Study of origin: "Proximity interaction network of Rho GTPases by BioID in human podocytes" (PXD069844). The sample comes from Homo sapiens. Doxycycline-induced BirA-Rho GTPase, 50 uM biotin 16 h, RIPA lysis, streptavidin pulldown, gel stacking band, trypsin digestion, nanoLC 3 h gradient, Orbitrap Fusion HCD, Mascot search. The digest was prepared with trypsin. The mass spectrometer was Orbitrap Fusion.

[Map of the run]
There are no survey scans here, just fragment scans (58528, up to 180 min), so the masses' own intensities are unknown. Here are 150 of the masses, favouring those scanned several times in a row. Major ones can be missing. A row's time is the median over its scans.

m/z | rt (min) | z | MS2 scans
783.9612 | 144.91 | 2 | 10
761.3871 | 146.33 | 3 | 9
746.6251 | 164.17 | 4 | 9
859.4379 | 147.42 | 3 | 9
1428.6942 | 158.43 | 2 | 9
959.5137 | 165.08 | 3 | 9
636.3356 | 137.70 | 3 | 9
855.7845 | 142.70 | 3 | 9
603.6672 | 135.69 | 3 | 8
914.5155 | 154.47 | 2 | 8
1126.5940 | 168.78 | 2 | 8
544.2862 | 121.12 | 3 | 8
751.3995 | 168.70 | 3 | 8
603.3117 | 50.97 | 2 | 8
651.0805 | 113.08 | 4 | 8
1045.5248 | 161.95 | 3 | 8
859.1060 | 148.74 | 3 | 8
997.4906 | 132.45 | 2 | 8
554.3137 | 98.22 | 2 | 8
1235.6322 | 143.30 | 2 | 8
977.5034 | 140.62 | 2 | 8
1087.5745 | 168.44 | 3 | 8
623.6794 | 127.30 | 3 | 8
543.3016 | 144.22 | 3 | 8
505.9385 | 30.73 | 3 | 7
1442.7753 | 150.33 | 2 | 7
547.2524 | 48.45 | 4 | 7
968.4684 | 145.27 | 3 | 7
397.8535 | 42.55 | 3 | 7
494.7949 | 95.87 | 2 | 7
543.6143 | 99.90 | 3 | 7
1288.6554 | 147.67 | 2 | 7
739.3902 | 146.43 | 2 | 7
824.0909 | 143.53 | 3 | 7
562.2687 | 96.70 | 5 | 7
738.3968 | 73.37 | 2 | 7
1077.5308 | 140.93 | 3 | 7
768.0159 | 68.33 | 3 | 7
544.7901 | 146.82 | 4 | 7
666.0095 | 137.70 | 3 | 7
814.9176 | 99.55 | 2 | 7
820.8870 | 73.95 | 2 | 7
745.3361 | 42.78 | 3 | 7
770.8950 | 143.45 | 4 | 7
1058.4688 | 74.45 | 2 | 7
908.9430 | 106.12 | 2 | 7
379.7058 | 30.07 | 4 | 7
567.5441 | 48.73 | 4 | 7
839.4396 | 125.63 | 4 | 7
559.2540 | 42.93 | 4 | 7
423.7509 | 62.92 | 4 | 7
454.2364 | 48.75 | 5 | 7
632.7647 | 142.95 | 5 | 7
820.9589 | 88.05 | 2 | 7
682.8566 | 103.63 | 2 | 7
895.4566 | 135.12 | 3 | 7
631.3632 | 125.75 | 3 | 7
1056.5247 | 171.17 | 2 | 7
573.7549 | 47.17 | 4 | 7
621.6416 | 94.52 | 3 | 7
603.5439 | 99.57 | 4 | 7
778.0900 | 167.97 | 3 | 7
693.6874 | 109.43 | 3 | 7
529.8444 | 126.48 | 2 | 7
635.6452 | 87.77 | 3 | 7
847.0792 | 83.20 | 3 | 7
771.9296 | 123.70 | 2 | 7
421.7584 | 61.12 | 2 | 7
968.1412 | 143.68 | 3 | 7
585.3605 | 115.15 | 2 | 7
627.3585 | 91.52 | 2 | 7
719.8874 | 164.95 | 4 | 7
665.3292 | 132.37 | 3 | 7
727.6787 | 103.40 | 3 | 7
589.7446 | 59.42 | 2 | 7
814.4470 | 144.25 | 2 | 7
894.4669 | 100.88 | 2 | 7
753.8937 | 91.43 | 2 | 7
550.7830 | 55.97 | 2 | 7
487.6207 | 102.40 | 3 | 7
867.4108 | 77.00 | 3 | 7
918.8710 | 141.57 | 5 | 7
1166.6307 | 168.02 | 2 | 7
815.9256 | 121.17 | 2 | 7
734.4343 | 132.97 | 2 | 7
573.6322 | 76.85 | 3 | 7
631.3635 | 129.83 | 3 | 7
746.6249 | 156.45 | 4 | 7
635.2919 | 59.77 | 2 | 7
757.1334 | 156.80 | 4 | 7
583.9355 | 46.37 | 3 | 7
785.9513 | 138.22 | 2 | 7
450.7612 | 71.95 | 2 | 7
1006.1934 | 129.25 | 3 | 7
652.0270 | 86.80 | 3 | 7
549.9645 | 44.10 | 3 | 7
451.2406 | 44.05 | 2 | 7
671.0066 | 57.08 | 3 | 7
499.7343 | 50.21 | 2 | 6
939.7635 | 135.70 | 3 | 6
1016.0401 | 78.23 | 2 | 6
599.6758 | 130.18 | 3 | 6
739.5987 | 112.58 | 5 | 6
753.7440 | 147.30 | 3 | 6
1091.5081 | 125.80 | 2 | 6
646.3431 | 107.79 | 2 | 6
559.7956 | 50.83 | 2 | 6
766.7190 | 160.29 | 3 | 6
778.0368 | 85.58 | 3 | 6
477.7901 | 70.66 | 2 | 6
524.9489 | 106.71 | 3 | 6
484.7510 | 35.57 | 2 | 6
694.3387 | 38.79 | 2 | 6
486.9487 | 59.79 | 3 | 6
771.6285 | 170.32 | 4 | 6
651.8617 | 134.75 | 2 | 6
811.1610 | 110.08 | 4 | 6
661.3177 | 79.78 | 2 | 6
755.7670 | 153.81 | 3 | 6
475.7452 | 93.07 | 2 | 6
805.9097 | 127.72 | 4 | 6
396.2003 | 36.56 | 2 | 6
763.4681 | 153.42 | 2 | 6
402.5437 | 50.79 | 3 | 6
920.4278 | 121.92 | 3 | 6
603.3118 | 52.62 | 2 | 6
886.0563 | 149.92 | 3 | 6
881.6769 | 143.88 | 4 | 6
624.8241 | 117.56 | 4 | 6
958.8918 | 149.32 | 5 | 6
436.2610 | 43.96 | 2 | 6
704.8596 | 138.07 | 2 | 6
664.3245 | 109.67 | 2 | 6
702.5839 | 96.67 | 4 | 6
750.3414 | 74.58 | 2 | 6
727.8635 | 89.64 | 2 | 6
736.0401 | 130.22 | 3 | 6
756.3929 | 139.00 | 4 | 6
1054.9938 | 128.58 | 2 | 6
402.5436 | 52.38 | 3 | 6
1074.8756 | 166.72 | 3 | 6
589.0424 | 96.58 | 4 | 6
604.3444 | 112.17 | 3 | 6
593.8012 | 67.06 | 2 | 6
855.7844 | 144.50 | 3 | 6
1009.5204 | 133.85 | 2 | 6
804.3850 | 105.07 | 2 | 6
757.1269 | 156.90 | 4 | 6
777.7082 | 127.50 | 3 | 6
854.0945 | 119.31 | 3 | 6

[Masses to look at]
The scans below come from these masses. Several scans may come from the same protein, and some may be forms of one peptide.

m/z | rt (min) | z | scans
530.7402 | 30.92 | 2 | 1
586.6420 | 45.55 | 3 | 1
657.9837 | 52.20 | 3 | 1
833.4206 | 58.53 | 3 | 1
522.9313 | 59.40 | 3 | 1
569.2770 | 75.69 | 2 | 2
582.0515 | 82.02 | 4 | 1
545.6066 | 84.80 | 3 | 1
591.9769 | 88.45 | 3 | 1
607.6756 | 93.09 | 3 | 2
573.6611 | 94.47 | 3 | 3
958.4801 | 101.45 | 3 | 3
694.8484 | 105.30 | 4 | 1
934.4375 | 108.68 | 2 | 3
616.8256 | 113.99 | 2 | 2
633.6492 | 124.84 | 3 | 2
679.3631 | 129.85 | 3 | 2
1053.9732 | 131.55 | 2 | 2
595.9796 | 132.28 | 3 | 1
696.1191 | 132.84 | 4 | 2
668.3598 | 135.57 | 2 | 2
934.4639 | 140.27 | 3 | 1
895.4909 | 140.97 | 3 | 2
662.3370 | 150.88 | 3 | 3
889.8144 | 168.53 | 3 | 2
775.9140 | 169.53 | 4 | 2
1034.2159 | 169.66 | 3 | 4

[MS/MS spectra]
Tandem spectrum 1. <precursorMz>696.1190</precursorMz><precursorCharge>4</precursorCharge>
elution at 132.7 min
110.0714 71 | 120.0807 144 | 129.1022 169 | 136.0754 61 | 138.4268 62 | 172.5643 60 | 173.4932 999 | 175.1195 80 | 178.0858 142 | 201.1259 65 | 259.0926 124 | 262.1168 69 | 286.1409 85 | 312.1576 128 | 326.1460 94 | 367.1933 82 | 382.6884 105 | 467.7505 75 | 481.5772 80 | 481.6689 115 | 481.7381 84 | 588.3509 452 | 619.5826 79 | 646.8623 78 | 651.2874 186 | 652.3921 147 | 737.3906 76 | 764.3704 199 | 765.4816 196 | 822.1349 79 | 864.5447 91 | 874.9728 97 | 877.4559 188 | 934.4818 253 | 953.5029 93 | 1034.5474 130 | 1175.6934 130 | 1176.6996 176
Best hit: HEQQQLLGVEEVTDPDVVLHNLLR (prob. 90%)
Protein: Deubiquitinating protein VCPIP1 (VCPIP1, Q96JH7)
Peak assignments: 175.1195 is y1, 652.3921 is y5, 765.4816 is y6, 864.5447 is y7, 1175.6934 is y10, 588.3509 is y10^2, 874.9728 is y15^2, 262.1168 is b4^2, 651.2874 is b5, 326.1460 is b5^2, 764.3704 is b6, 382.6884 is b6^2, 877.4559 is b7, 934.4818 is b8, 201.1259 is internal VT, 259.0926 is internal EE, 286.1409 is internal GVE, 312.1576 is internal PDV, 110.0714 is Imm-H, 1176.6996 is y10 isotope

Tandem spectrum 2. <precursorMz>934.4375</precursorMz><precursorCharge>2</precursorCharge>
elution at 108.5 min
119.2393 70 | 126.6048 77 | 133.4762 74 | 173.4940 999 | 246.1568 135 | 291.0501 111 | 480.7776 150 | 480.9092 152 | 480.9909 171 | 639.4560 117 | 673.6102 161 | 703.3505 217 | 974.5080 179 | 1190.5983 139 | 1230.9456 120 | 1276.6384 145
Best hit: AVC[Carboxymethyl]M[Oxidation]LSNTTAVAEAWAR (prob. 90%)
Protein: Tubulin alpha-1C chain (TUBA1C, Q9BQE3)
Peak assignments: 246.1568 is y2, 703.3505 is y6, 974.5080 is y9, 1276.6384 is y12

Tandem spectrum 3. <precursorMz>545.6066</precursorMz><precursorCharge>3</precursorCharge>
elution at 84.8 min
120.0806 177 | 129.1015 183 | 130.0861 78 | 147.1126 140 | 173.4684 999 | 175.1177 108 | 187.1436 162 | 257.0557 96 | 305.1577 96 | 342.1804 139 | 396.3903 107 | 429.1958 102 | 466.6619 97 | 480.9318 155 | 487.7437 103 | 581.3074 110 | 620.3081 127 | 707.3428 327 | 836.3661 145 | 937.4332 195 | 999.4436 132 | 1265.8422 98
Best hit: VNQIGSVTESLQAC[Carboxymethyl]K (prob. 80%); else VNQIGSVTESIQAC[Carboxymethyl]K (prob. 10%)
Protein: Alpha-enolase (ENO1, P06733) (or a close relative)
Peak assignments (best match): 147.1126 is y1, 620.3081 is y5, 707.3428 is y6, 836.3661 is y7, 937.4332 is y8, 342.1804 is b3, 129.1015 is y1-H2O, 130.0861 is y1-NH3, 581.3074 is b6-H2O

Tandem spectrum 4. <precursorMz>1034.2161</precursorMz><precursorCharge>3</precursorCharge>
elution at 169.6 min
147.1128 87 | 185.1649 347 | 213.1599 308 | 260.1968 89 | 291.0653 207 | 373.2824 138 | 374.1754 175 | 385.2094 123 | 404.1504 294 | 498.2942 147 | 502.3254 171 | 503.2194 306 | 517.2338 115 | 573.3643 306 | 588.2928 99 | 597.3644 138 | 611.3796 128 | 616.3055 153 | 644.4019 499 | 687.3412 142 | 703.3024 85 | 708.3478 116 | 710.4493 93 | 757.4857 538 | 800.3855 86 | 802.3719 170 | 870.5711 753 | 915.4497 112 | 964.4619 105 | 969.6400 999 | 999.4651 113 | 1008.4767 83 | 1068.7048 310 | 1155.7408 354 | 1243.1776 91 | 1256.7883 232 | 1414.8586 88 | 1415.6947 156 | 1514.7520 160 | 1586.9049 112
Best hit: VLC[Carboxymethyl]ELADLQDKEVGDGTTSVVIIAAELLK (prob. 99%)
Protein: T-complex protein 1 subunit alpha (TCP1, P17987)
Peak assignments: 147.1128 is y1, 260.1968 is y2, 373.2824 is y3, 502.3254 is y4, 573.3643 is y5, 644.4019 is y6, 757.4857 is y7, 870.5711 is y8, 969.6400 is y9, 1068.7048 is y10, 1155.7408 is y11, 1256.7883 is y12, 1414.8586 is y14, 1586.9049 is y16, 1243.1776 is y24^2, 213.1599 is b2, 374.1754 is b3, 503.2194 is b4, 616.3055 is b5, 687.3412 is b6, 802.3719 is b7, 915.4497 is b8, 708.3478 is b12^2, 1514.7520 is b13, 964.4619 is b18-H2O^2, 185.1649 is a2, 291.0653 is internal C[Carboxymethyl]E, 385.2094 is internal IAAE, 404.1504 is internal LC[Carboxymethyl]E, 517.2338 is internal LC[Carboxymethyl]EL

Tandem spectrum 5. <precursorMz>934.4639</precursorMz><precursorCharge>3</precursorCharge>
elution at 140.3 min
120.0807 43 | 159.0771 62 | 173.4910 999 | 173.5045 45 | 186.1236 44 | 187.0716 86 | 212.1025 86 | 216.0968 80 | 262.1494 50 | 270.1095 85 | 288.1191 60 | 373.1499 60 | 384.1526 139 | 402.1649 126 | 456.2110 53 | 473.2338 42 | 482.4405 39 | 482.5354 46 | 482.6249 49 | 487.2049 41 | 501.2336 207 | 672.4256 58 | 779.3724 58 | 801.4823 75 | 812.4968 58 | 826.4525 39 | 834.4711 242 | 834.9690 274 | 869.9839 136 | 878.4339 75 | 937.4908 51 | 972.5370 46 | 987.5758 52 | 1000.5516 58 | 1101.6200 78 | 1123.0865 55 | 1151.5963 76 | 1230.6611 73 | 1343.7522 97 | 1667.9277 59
Best hit: DATNVGDEGGFAPNILENK[Carboxymethyl]EGLELLK (prob. 75%)
Protein: Alpha-enolase (ENO1, P06733), if the peptide is right
Peak assignments: 672.4256 is y6, 801.4823 is y7, 987.5758 is y8, 1101.6200 is y9, 1230.6611 is y10, 1343.7522 is y11, 1667.9277 is y14, 834.4711 is y14^2, 869.9839 is y15^2, 1000.5516 is y18^2, 187.0716 is b2, 288.1191 is b3, 402.1649 is b4, 501.2336 is b5, 270.1095 is b3-H2O, 384.1526 is b4-H2O, 159.0771 is a2, 473.2338 is a5, 212.1025 is internal PN, 216.0968 is internal TN, 120.0807 is Imm-F, 834.9690 is y14^2 isotope

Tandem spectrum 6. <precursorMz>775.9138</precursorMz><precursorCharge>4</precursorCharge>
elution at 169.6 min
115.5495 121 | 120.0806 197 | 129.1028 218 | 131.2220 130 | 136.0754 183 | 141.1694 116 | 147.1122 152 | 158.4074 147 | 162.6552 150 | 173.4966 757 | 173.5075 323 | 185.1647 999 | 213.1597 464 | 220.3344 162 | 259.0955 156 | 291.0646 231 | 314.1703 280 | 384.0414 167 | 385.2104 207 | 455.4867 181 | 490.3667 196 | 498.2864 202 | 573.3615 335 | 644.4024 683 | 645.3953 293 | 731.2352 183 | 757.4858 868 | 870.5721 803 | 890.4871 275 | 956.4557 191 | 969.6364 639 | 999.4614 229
The same neutral mass as scan 4, at another charge and at about the same time. Recurring here: that scan's b2, y1, y5, y6, y7, y8 and y9.
Best hit: VLC[Carboxymethyl]ELADLQDKEVGDGTTSVVIIAAELLK (prob. 90%)
Protein: T-complex protein 1 subunit alpha (TCP1, P17987)
Peak assignments: 147.1122 is y1, 573.3615 is y5, 644.4024 is y6, 757.4858 is y7, 870.5721 is y8, 969.6364 is y9, 213.1597 is b2, 129.1028 is y1-H2O, 185.1647 is a2, 291.0646 is internal C[Carboxymethyl]E, 314.1703 is internal ELA, 385.2104 is internal IAAE

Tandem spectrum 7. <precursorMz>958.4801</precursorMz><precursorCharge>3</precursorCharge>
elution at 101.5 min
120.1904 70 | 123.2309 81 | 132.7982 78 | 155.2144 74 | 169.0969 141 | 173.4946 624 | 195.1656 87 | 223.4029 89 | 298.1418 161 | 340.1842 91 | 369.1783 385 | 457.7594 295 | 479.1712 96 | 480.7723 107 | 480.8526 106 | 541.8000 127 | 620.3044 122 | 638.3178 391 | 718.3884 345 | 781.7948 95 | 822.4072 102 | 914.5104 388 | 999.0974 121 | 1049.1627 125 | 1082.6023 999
Best hit: PAEAPTAPSPAQTLENSEPAPVSQLQSR (prob. 90%)
Protein: Septin-9 (SEPTIN9, Q9UHD8)
Peak assignments: 718.3884 is y6, 914.5104 is y8, 457.7594 is y8^2, 1082.6023 is y10, 541.8000 is y10^2, 169.0969 is b2, 298.1418 is b3, 369.1783 is b4, 638.3178 is b7, 822.4072 is b9, 620.3044 is b7-H2O

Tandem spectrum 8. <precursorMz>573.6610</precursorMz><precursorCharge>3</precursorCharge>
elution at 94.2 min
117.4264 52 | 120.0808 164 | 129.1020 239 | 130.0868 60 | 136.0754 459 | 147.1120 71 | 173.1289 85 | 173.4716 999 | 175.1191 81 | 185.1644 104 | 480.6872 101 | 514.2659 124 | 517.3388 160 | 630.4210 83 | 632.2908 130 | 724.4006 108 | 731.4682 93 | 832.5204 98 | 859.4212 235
Best hit: KNPSSPLYTTLGVITK (prob. 90%)
Protein: Ribosome biogenesis protein NSA2 homolog (NSA2, O95478)
Peak assignments: 147.1120 is y1, 517.3388 is y5, 630.4210 is y6, 731.4682 is y7, 832.5204 is y8, 514.2659 is b5, 724.4006 is b7, 129.1020 is y1-H2O, 130.0868 is y1-NH3, 136.0754 is Imm-Y

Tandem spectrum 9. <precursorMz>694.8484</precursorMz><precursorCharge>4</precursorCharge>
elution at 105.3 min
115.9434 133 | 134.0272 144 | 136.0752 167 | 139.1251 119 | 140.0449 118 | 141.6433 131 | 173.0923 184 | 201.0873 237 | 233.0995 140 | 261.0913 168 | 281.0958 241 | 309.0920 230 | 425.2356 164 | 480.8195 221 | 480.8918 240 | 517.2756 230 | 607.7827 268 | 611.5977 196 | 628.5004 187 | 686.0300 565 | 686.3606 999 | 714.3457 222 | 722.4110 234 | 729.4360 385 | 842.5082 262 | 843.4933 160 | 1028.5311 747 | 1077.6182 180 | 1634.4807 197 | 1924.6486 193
Best hit: EAVC[Carboxymethyl]FIPGEGHTLQEHQIVLVEGGR (prob. 60%)
Protein: Small ribosomal subunit protein uS12m (MRPS12, O15235), if the peptide is right
Peak assignments: 517.2756 is y5, 729.4360 is y7, 842.5082 is y8, 1028.5311 is y19^2, 686.0300 is y19^3, 201.0873 is b2, 173.0923 is a2, 686.3606 is y19^3 isotope

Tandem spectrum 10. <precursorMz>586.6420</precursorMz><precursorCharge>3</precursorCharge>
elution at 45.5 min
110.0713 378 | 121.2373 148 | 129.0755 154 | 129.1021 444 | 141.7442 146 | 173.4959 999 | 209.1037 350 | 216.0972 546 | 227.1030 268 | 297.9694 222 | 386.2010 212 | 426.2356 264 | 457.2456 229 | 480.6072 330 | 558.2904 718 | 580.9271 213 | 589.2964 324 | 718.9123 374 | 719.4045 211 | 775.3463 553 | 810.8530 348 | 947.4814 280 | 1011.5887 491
Best hit: unidentified

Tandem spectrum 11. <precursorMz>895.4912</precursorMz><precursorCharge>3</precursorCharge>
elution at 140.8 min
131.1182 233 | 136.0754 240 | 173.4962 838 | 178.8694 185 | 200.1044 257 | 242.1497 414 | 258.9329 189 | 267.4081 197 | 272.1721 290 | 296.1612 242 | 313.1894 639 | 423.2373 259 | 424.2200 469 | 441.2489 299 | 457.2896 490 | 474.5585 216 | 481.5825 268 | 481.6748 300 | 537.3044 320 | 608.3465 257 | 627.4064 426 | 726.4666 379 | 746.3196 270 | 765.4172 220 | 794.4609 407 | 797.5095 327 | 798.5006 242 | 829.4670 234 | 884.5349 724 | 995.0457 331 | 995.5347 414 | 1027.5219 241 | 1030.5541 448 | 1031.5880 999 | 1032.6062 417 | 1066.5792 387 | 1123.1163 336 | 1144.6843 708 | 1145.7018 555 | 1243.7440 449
Best hit: QALQLAAC[Carboxymethyl]GLAGGSAAVLFSAVAVGKPR (prob. 99%)
Protein: Serine/threonine-protein phosphatase PGAM5, mitochondrial (PGAM5, Q96HS1)
Peak assignments: 272.1721 is y2, 457.2896 is y4, 726.4666 is y7, 797.5095 is y8, 884.5349 is y9, 1031.5880 is y10, 1144.6843 is y11, 1243.7440 is y12, 829.4670 is y18^2, 995.0457 is y21^2, 1030.5541 is y22^2, 200.1044 is b2, 313.1894 is b3, 441.2489 is b4, 1027.5219 is b10, 296.1612 is b3-NH3, 423.2373 is b4-H2O, 424.2200 is b4-NH3, 537.3044 is b5-NH3, 608.3465 is b6-NH3, 242.1497 is internal LQ

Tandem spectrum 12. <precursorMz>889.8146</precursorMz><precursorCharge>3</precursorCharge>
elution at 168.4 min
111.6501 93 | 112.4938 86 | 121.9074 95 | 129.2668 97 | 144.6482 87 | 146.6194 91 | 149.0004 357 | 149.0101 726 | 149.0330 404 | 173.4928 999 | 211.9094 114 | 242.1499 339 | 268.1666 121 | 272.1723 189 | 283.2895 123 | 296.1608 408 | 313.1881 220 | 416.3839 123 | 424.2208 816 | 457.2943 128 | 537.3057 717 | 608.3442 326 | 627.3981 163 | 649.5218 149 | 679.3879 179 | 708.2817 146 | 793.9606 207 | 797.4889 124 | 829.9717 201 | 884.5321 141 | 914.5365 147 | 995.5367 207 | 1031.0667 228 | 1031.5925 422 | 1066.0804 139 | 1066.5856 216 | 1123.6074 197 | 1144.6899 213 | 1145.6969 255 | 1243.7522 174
Against scan 11, the neutral mass is about 17.03 Da lighter. Recurring here: scan 11's y2, y4, y9, y10, y11 and y12. Moved by the same mass: scan 11's b3 to 296.1608, b4 to 424.2208.
Best hit: [Gln->pyro-Glu]-QALQLAAC[Carboxymethyl]GLAGGSAAVLFSAVAVGKPR (prob. 99%)
Protein: Serine/threonine-protein phosphatase PGAM5, mitochondrial (PGAM5, Q96HS1)
Peak assignments: 272.1723 is y2, 457.2943 is y4, 627.3981 is y6, 797.4889 is y8, 884.5321 is y9, 1031.5925 is y10, 1144.6899 is y11, 1243.7522 is y12, 793.9606 is y17^2, 914.5365 is y20^2, 1066.0804 is y23^2, 296.1608 is b3, 424.2208 is b4, 537.3057 is b5, 608.3442 is b6, 679.3879 is b7, 268.1666 is a3, 242.1499 is internal LQ, 313.1881 is internal ALQ, 1066.5856 is y23^2 isotope, 1145.6969 is y11 isotope

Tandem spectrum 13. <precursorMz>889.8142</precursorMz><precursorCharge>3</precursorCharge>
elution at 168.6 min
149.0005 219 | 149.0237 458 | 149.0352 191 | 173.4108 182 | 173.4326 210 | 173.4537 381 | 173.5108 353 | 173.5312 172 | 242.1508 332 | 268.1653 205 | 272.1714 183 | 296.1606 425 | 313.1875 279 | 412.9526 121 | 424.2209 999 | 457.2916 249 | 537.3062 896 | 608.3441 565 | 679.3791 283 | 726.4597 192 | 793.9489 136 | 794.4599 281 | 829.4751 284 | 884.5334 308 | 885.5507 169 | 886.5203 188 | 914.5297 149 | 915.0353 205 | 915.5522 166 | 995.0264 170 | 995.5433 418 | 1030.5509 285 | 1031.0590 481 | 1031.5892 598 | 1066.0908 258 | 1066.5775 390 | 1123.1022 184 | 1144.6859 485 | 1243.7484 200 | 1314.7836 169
Same precursor as scan 12 and at about the same time. The peaks in common include that scan's y4, y9, y10, y11, y12, y17^2, y20^2 and y23^2.
Best hit: [Gln->pyro-Glu]-QALQLAAC[Carboxymethyl]GLAGGSAAVLFSAVAVGKPR (prob. 99%)
Protein: Serine/threonine-protein phosphatase PGAM5, mitochondrial (PGAM5, Q96HS1)
Peak assignments: 272.1714 is y2, 457.2916 is y4, 726.4597 is y7, 884.5334 is y9, 1031.5892 is y10, 1144.6859 is y11, 1243.7484 is y12, 1314.7836 is y13, 793.9489 is y17^2, 829.4751 is y18^2, 914.5297 is y20^2, 995.0264 is y21^2, 1030.5509 is y22^2, 1066.0908 is y23^2, 296.1606 is b3, 424.2209 is b4, 537.3062 is b5, 608.3441 is b6, 679.3791 is b7, 268.1653 is a3, 242.1508 is internal LQ, 313.1875 is internal ALQ, 915.0353 is y20^2 isotope, 1031.0590 is y22^2 isotope

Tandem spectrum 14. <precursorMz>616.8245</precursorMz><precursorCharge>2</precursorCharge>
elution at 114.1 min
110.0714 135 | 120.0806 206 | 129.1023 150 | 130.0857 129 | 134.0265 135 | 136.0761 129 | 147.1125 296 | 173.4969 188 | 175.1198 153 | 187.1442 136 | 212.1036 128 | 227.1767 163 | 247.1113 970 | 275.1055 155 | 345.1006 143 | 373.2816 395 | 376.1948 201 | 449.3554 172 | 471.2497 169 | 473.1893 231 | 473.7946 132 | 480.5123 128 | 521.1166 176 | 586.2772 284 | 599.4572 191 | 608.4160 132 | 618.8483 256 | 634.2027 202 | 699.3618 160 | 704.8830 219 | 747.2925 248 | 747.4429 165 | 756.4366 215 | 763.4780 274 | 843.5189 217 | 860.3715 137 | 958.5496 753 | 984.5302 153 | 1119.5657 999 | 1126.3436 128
Best hit: IC[Carboxymethyl]DDELILIK (prob. 99%)
Protein: T-complex protein 1 subunit alpha (TCP1, P17987)
Peak assignments: 147.1125 is y1, 373.2816 is y3, 599.4572 is y5, 843.5189 is y7, 958.5496 is y8, 1119.5657 is y9, 275.1055 is b2, 634.2027 is b5, 747.2925 is b6, 860.3715 is b7, 129.1023 is y1-H2O, 130.0857 is y1-NH3, 247.1113 is a2, 227.1767 is internal LI, 473.1893 is internal DDEL, 521.1166 is internal C[Carboxymethyl]DDE

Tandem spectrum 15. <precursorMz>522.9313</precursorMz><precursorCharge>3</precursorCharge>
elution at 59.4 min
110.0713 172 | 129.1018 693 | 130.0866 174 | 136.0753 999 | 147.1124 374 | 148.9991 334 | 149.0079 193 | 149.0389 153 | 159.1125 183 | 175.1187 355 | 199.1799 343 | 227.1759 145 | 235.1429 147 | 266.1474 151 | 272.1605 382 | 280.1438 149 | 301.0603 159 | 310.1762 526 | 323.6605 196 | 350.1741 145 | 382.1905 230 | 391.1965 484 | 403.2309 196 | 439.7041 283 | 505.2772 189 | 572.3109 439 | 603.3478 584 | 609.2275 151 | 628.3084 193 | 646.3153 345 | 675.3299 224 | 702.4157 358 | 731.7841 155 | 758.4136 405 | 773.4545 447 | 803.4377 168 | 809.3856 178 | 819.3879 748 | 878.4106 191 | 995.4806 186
Best hit: SRK[Carboxymethyl]ESYSVYVYK (prob. 70%)
Protein: Histone H2B type 1-D (H2BC5, P58876) (or a close relative), if the peptide is right
Peak assignments: 147.1124 is y1, 310.1762 is y2, 572.3109 is y4, 758.4136 is y6, 280.1438 is b4^2, 646.3153 is b5, 323.6605 is b5^2, 809.3856 is b6, 995.4806 is b8, 129.1018 is y1-H2O, 130.0866 is y1-NH3, 628.3084 is b5-H2O, 878.4106 is b7-H2O, 439.7041 is b7-H2O^2, 350.1741 is internal YSV, 136.0753 is Imm-Y

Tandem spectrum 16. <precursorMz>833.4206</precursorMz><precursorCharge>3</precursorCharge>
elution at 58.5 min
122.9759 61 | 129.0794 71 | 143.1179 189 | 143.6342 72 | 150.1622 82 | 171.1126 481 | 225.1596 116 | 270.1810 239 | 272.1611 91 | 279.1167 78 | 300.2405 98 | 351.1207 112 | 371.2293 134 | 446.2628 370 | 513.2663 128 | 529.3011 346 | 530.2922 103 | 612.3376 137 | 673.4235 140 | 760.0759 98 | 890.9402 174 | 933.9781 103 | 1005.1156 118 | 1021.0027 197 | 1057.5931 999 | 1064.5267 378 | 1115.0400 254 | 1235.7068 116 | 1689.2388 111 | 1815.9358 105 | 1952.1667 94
Best hit: VAVTSSSSSSSSSSSIPSAEKVPTTK (prob. 90%)
Protein: Myosin phosphatase Rho-interacting protein (MPRIP, Q6WCQ1)
Peak assignments: 446.2628 is y4, 673.4235 is y6, 1057.5931 is y10, 529.3011 is y10^2, 933.9781 is y19^2, 1021.0027 is y21^2, 1064.5267 is y22^2, 1115.0400 is y23^2, 171.1126 is b2, 270.1810 is b3, 371.2293 is b4, 143.1179 is a2, 272.1611 is internal AVT, 513.2663 is internal PSAEK, 612.3376 is internal PSAEKV

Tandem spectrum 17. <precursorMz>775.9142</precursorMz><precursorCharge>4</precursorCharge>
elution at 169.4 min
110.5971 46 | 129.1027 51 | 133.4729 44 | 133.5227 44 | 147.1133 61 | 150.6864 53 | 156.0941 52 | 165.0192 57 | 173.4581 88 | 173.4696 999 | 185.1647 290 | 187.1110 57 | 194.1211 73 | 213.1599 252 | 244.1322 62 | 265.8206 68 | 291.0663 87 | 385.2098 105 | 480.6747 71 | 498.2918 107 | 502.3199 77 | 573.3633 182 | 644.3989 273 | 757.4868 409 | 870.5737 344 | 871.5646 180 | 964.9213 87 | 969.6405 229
The same neutral mass as scan 4, at another charge and at about the same time. Recurring here: that scan's b2, y1, y4, y5, y6, y7, y8 and y9.
Best hit: VLC[Carboxymethyl]ELADLQDKEVGDGTTSVVIIAAELLK (prob. 90%)
Protein: T-complex protein 1 subunit alpha (TCP1, P17987)
Peak assignments: 147.1133 is y1, 502.3199 is y4, 573.3633 is y5, 644.3989 is y6, 757.4868 is y7, 870.5737 is y8, 969.6405 is y9, 213.1599 is b2, 129.1027 is y1-H2O, 185.1647 is a2, 244.1322 is internal DK, 291.0663 is internal C[Carboxymethyl]E, 385.2098 is internal IAAE

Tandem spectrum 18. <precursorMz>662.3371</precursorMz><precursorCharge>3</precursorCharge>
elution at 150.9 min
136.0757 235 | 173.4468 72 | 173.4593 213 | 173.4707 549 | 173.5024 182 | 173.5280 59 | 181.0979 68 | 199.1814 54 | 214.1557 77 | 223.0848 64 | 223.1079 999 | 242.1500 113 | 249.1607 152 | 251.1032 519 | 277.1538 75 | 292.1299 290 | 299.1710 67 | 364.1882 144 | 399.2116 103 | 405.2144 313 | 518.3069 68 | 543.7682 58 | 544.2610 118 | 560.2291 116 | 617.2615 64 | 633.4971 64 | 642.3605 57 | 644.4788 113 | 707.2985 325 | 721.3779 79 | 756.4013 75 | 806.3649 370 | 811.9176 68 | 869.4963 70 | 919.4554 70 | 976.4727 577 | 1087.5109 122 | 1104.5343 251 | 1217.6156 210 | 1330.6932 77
Best hit: SYLYQILQGIVFC[Carboxymethyl]HSR (prob. 99%)
Protein: Cyclin-dependent kinase 1 (CDK1, P06493)
Peak assignments: 399.2116 is y3, 560.2291 is y4, 707.2985 is y5, 806.3649 is y6, 919.4554 is y7, 976.4727 is y8, 1104.5343 is y9, 1217.6156 is y10, 1330.6932 is y11, 251.1032 is b2, 364.1882 is b3, 1087.5109 is y9-NH3, 543.7682 is y9-H2O^2, 544.2610 is y9-NH3^2, 721.3779 is y12-NH3^2, 223.1079 is a2, 214.1557 is internal QI-CO, 242.1500 is internal QI, 249.1607 is internal YL-CO, 277.1538 is internal YL, 292.1299 is internal YQ, 299.1710 is internal LQG, 405.2144 is internal LYQ, 136.0757 is Imm-Y

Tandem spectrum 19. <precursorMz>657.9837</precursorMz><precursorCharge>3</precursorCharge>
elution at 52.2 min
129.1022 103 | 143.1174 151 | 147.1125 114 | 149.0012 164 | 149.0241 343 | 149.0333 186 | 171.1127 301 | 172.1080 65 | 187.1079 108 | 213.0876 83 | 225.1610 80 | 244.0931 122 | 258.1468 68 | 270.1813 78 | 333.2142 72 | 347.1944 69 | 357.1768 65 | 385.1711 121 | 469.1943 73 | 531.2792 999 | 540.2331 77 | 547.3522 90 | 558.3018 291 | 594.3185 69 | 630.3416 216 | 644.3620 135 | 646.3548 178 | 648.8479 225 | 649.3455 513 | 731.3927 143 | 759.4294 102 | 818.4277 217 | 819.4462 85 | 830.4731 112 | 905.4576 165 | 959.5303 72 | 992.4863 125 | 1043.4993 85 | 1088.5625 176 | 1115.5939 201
Against scan 16, the neutral mass is about 526.31 Da lighter. Recurring here: scan 16's b2 and b3. Shifted by that mass: scan 16's y6 to 147.1125 (y1 here), y10 to 531.2792 (y5 here).
Best hit: VAVTSSSSSSSSSSSIPSAEK (prob. 99%)
Protein: Myosin phosphatase Rho-interacting protein (MPRIP, Q6WCQ1)
Peak assignments: 147.1125 is y1, 347.1944 is y3, 531.2792 is y5, 644.3620 is y6, 731.3927 is y7, 818.4277 is y8, 905.4576 is y9, 992.4863 is y10, 171.1127 is b2, 270.1813 is b3, 129.1022 is y1-H2O, 258.1468 is y2-H2O, 143.1174 is a2, 385.1711 is internal PSAE

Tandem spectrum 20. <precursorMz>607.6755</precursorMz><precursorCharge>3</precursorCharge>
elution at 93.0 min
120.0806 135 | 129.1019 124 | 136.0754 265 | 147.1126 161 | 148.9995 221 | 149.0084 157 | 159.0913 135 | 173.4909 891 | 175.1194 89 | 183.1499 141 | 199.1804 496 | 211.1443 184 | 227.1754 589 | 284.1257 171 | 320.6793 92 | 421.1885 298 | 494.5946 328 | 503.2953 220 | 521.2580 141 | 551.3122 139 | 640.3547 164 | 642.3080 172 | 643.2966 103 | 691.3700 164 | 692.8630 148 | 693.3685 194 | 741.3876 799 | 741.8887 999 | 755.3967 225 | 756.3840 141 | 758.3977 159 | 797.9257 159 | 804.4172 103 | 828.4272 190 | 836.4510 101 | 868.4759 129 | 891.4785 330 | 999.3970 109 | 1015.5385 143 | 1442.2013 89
Best hit: LLLPGELAK[Carboxymethyl]HAVSEGTK (prob. 35%)
Protein: Histone H2B type 1-D (H2BC5, P58876) (or a close relative), if the peptide is right
Peak assignments: 147.1126 is y1, 521.2580 is y5, 691.3700 is y7, 828.4272 is y8, 692.8630 is y13^2, 741.3876 is y14^2, 494.5946 is y14^3, 797.9257 is y15^2, 227.1754 is b2, 129.1019 is y1-H2O, 199.1804 is a2, 284.1257 is internal PGE, 693.3685 is y13^2 isotope, 741.8887 is y14^2 isotope

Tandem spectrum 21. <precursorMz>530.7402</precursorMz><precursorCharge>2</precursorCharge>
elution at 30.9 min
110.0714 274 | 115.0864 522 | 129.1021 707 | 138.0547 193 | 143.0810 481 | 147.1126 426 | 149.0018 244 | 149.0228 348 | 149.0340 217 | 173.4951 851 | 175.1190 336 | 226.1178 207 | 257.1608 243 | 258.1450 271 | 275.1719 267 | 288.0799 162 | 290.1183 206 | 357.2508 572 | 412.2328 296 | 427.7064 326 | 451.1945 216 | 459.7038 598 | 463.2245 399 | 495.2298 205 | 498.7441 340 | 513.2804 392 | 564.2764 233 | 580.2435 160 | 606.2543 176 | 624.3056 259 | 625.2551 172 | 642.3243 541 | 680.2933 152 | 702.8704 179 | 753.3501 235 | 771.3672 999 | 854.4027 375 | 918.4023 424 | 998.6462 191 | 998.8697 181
Best hit: AAM[Oxidation]EETHQK (prob. 99%)
Protein: Myosin phosphatase Rho-interacting protein (MPRIP, Q6WCQ1)
Peak assignments: 147.1126 is y1, 275.1719 is y2, 412.2328 is y3, 513.2804 is y4, 642.3243 is y5, 771.3672 is y6, 918.4023 is y7, 459.7038 is y7^2, 143.0810 is b2, 290.1183 is b3, 129.1021 is y1-H2O, 257.1608 is y2-H2O, 258.1450 is y2-NH3, 753.3501 is y6-H2O, 854.4027 is y7-CH4SO, 427.7064 is y7-CH4SO^2, 451.1945 is y7-NH3^2, 226.1178 is b3-CH4SO, 115.0864 is a2, 498.7441 is parent-CH4SO^2, 110.0714 is Imm-H

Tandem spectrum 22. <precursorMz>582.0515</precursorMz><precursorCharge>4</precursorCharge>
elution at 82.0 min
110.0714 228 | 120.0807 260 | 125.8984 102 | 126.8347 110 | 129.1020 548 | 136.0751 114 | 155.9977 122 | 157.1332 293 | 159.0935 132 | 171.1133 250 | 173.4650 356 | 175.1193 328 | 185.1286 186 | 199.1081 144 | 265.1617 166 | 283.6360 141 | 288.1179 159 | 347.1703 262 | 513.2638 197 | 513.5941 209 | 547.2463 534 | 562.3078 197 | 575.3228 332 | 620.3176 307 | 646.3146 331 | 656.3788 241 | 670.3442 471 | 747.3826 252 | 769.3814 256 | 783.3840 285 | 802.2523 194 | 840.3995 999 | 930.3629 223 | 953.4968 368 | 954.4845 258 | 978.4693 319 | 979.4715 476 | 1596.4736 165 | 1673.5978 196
Best hit: KTFPTVNPTTGEVIGHVAEGDR (prob. 90%)
Protein: Aldehyde dehydrogenase X, mitochondrial (ALDH1B1, P30837)
Peak assignments: 175.1193 is y1, 347.1703 is y3, 547.2463 is y5, 646.3146 is y6, 783.3840 is y7, 840.3995 is y8, 953.4968 is y9, 670.3442 is y13^2, 769.3814 is y15^2, 513.2638 is y15^3, 575.3228 is b5, 656.3788 is b6-H2O, 171.1133 is internal IG, 199.1081 is internal PT, 110.0714 is Imm-H, 120.0807 is Imm-F, 513.5941 is y15^3 isotope

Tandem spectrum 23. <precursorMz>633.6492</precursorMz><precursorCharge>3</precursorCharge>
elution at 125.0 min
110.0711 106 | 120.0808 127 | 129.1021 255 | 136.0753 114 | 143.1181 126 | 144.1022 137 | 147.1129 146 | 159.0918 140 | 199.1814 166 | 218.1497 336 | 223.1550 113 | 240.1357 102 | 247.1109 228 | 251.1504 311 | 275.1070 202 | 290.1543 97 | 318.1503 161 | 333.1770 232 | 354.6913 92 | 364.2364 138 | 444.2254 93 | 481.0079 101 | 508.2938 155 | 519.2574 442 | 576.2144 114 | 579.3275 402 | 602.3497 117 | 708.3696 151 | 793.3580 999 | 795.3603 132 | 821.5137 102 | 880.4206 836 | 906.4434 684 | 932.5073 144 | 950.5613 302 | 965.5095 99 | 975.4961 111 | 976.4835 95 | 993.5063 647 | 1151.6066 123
Best hit: HLISGAEDGLIC[Carboxymethyl]IWDAK (prob. 99%)
Protein: p21-activated protein kinase-interacting protein 1 (PAK1IP1, Q9NWT1)
Peak assignments: 147.1129 is y1, 218.1497 is y2, 333.1770 is y3, 519.2574 is y4, 793.3580 is y6, 906.4434 is y7, 251.1504 is b2, 364.2364 is b3, 508.2938 is b5, 579.3275 is b6, 708.3696 is b7, 354.6913 is b7^2, 880.4206 is b9, 993.5063 is b10, 129.1021 is y1-H2O, 975.4961 is b10-H2O, 223.1550 is a2, 965.5095 is a10, 247.1109 is internal IC[Carboxymethyl]-CO, 275.1070 is internal IC[Carboxymethyl], 576.2144 is internal C[Carboxymethyl]IWD, 110.0711 is Imm-H, 159.0918 is Imm-W

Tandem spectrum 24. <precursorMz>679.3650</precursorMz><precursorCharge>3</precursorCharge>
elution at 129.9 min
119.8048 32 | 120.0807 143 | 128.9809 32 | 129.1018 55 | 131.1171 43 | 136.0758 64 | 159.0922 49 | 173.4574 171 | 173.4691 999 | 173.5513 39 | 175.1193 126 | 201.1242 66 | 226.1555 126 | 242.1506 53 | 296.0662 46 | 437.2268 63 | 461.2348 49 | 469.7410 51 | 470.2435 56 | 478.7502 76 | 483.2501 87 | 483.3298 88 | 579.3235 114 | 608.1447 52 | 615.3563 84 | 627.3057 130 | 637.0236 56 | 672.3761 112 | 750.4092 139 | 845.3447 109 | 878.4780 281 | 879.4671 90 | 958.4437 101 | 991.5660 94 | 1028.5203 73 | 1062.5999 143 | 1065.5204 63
Best hit: none found

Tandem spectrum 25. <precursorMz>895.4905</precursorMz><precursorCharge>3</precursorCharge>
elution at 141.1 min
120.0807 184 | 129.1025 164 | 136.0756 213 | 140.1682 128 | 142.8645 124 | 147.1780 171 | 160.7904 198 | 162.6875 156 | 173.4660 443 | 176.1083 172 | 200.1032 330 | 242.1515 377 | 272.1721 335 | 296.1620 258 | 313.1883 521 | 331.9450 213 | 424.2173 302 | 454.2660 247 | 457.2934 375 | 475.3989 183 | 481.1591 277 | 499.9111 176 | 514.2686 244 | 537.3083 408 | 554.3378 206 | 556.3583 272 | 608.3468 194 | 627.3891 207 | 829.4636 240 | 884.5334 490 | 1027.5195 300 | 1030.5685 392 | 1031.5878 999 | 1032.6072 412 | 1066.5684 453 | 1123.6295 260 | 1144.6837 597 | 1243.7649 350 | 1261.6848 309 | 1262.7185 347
Same precursor as scan 11 and at about the same time. Shared peaks include scan 11's y2, y4, y9, y10, y11, y12, y18^2 and y22^2.
Best hit: QALQLAAC[Carboxymethyl]GLAGGSAAVLFSAVAVGKPR (prob. 90%)
Protein: Serine/threonine-protein phosphatase PGAM5, mitochondrial (PGAM5, Q96HS1)
Peak assignments: 272.1721 is y2, 457.2934 is y4, 556.3583 is y5, 627.3891 is y6, 884.5334 is y9, 1031.5878 is y10, 1144.6837 is y11, 1243.7649 is y12, 829.4636 is y18^2, 1030.5685 is y22^2, 200.1032 is b2, 313.1883 is b3, 554.3378 is b5, 1027.5195 is b10, 296.1620 is b3-NH3, 424.2173 is b4-NH3, 537.3083 is b5-NH3, 608.3468 is b6-NH3, 242.1515 is internal LQ, 120.0807 is Imm-F

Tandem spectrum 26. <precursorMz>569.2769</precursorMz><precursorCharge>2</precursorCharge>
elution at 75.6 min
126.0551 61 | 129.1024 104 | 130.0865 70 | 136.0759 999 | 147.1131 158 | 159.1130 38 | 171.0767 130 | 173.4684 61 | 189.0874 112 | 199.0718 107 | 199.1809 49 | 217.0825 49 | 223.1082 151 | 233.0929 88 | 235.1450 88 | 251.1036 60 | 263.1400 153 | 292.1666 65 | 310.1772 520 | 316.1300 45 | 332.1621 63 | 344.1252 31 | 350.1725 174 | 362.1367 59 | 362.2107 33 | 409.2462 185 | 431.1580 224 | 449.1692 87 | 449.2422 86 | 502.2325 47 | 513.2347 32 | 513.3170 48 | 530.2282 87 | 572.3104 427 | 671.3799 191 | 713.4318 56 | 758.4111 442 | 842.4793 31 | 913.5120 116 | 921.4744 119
Best hit: ESYSVYVYK (prob. 99%)
Protein: Histone H2B type 1-D (H2BC5, P58876) (or a close relative)
Peak assignments: 147.1131 is y1, 310.1772 is y2, 409.2462 is y3, 572.3104 is y4, 671.3799 is y5, 758.4111 is y6, 921.4744 is y7, 217.0825 is b2, 129.1024 is y1-H2O, 130.0865 is y1-NH3, 292.1666 is y2-H2O, 199.0718 is b2-H2O, 362.1367 is b3-H2O, 449.1692 is b4-H2O, 189.0874 is a2, 223.1082 is internal SY-CO, 233.0929 is internal SY-H2O, 235.1450 is internal VY-CO, 251.1036 is internal SY, 263.1400 is internal VY, 332.1621 is internal YSV-H2O, 350.1725 is internal YSV, 362.2107 is internal VYV, 449.2422 is internal SVYV, 513.2347 is internal YSVY, 136.0759 is Imm-Y

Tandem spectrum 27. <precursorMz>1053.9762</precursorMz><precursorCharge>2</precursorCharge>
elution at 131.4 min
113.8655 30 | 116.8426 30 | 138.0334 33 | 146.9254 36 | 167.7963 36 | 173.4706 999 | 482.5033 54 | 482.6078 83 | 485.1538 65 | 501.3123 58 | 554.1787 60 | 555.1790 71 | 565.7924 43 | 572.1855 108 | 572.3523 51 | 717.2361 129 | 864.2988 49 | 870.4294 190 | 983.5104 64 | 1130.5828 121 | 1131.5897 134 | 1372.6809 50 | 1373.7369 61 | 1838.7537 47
Best hit: [Gln->pyro-Glu]-QEEDSYEIFIC[Carboxymethyl]HANVIR (prob. 99%)
Protein: Serine/threonine-protein phosphatase PGAM5, mitochondrial (PGAM5, Q96HS1)
Peak assignments: 501.3123 is y4, 572.3523 is y5, 870.4294 is y7, 983.5104 is y8, 1130.5828 is y9, 565.7924 is y9^2, 485.1538 is b4, 572.1855 is b5, 864.2988 is b7, 554.1787 is b5-H2O, 717.2361 is b6-H2O, 1131.5897 is y9 isotope

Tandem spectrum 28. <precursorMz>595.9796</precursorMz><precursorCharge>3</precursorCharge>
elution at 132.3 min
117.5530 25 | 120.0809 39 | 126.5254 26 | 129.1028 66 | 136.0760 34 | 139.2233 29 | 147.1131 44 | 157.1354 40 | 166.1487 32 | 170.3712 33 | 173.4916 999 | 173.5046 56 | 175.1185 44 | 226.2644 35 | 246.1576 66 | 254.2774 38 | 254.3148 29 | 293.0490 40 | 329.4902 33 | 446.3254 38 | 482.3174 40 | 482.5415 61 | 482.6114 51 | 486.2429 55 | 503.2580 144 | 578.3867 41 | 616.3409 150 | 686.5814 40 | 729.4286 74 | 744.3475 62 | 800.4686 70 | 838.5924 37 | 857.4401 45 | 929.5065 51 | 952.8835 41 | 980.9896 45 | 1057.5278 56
Best hit: DEKIEELEALLQEAR (prob. 99%)
Protein: Kinesin-like protein KIF20A (KIF20A, O95235)
Peak assignments: 175.1185 is y1, 246.1576 is y2, 503.2580 is y4, 616.3409 is y5, 729.4286 is y6, 800.4686 is y7, 929.5065 is y8, 744.3475 is b6, 857.4401 is b7

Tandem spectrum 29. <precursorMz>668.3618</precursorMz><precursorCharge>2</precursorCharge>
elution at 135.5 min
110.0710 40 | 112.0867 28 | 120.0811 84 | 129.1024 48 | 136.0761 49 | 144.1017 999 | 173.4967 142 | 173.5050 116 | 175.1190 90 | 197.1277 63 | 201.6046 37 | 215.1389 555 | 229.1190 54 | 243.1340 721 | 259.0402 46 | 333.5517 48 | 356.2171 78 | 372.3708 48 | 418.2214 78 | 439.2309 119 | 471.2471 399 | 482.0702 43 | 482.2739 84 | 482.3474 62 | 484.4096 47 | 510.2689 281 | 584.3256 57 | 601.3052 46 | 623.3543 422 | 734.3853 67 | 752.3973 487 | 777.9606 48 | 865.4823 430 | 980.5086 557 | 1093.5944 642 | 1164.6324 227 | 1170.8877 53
Best hit: [Acetyl]-LSLDIEIATYR (prob. 85%)
Protein: Keratin, type II cytoskeletal 73 (KRT73, Q86Y46) (or a close relative), a common contaminant
Peak assignments: 175.1190 is y1, 439.2309 is y3, 510.2689 is y4, 623.3543 is y5, 752.3973 is y6, 865.4823 is y7, 980.5086 is y8, 1093.5944 is y9, 243.1340 is b2, 356.2171 is b3, 471.2471 is b4, 584.3256 is b5, 734.3853 is y6-H2O, 215.1389 is a2, 229.1190 is internal LD, 112.0867 is Imm-R-NH3, 136.0761 is Imm-Y

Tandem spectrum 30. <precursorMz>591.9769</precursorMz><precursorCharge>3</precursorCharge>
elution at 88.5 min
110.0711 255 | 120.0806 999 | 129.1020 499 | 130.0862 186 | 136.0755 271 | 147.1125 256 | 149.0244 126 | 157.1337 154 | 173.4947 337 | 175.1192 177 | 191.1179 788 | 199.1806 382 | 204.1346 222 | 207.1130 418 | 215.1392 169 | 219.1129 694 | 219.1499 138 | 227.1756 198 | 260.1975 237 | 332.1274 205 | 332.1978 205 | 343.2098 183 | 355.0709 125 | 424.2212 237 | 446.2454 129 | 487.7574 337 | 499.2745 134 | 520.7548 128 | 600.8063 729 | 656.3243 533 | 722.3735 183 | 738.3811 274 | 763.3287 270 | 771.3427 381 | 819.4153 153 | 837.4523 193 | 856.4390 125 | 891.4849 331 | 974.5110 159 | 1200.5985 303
Best hit: AFLIEPEHVNTVGYGK (prob. 99%)
Protein: Deubiquitinating protein VCPIP1 (VCPIP1, Q96JH7)
Peak assignments: 147.1125 is y1, 204.1346 is y2, 424.2212 is y4, 738.3811 is y7, 837.4523 is y8, 974.5110 is y9, 487.7574 is y9^2, 1200.5985 is y11, 600.8063 is y11^2, 219.1129 is b2, 332.1978 is b3, 129.1020 is y1-H2O, 130.0862 is y1-NH3, 656.3243 is y12-H2O^2, 191.1179 is a2, 199.1806 is internal LI-CO, 227.1756 is internal LI, 110.0711 is Imm-H, 120.0806 is Imm-F, 136.0755 is Imm-Y

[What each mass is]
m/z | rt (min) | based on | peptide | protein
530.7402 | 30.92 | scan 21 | AAM[Oxidation]EETHQK | MPRIP
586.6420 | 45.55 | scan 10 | unlabelled | -
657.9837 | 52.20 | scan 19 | VAVTSSSSSSSSSSSIPSAEK | MPRIP
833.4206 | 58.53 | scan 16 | VAVTSSSSSSSSSSSIPSAEKVPTTK | MPRIP
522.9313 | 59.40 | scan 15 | SRK[Carboxymethyl]ESYSVYVYK (uncertain) | H2BC5 (or a close relative), if the peptide is right
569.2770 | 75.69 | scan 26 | ESYSVYVYK | H2BC5 (or a close relative)
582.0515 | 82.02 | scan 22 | KTFPTVNPTTGEVIGHVAEGDR | ALDH1B1
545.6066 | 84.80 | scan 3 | VNQIGSVTESLQAC[Carboxymethyl]K (I or L uncertain) | ENO1 (or a close relative)
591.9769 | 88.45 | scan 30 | AFLIEPEHVNTVGYGK | VCPIP1
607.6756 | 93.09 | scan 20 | LLLPGELAK[Carboxymethyl]HAVSEGTK (only a guess) | H2BC5 (or a close relative), if the peptide is right
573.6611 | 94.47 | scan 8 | KNPSSPLYTTLGVITK | NSA2
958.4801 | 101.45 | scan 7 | PAEAPTAPSPAQTLENSEPAPVSQLQSR | SEPTIN9
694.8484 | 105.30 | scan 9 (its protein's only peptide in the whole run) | EAVC[Carboxymethyl]FIPGEGHTLQEHQIVLVEGGR (uncertain) | MRPS12, if the peptide is right (rests on one peptide)
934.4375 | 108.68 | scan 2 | AVC[Carboxymethyl]M[Oxidation]LSNTTAVAEAWAR | TUBA1C
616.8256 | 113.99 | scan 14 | IC[Carboxymethyl]DDELILIK | TCP1
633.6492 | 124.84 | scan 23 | HLISGAEDGLIC[Carboxymethyl]IWDAK | PAK1IP1
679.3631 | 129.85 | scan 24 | unlabelled | -
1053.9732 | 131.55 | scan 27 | [Gln->pyro-Glu]-QEEDSYEIFIC[Carboxymethyl]HANVIR | PGAM5
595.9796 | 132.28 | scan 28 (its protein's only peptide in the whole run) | DEKIEELEALLQEAR | KIF20A (rests on one peptide)
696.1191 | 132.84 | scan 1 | HEQQQLLGVEEVTDPDVVLHNLLR | VCPIP1
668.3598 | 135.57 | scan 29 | [Acetyl]-LSLDIEIATYR | KRT73 (or a close relative), a contaminant
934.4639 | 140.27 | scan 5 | DATNVGDEGGFAPNILENK[Carboxymethyl]EGLELLK (uncertain) | ENO1, if the peptide is right
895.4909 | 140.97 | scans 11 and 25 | QALQLAAC[Carboxymethyl]GLAGGSAAVLFSAVAVGKPR | PGAM5
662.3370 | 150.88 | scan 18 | SYLYQILQGIVFC[Carboxymethyl]HSR | CDK1
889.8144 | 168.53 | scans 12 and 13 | [Gln->pyro-Glu]-QALQLAAC[Carboxymethyl]GLAGGSAAVLFSAVAVGKPR | PGAM5
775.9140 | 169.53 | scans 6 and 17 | VLC[Carboxymethyl]ELADLQDKEVGDGTTSVVIIAAELLK | TCP1
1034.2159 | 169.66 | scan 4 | VLC[Carboxymethyl]ELADLQDKEVGDGTTSVVIIAAELLK | TCP1

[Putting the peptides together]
- Scans 1 and 30: 2 peptides of Deubiquitinating protein VCPIP1 (VCPIP1, Q96JH7). These scans cover residues 77-100 and 167-182 of its 1222 residues.
- Scans 4, 6, 14 and 17: 2 peptides of T-complex protein 1 subunit alpha (TCP1, P17987). These scans cover residues 74-102 and 356-365 of its 556 residues.
- Scans 11, 12, 13, 25 and 27: 2 peptides of Serine/threonine-protein phosphatase PGAM5, mitochondrial (PGAM5, Q96HS1). These scans cover residues 5-32 and 219-235 of its 289 residues.
- Scans 16, 19 and 21: 3 peptides of Myosin phosphatase Rho-interacting protein (MPRIP, Q6WCQ1). These scans cover residues 175-200 and 729-737 of its 1025 residues.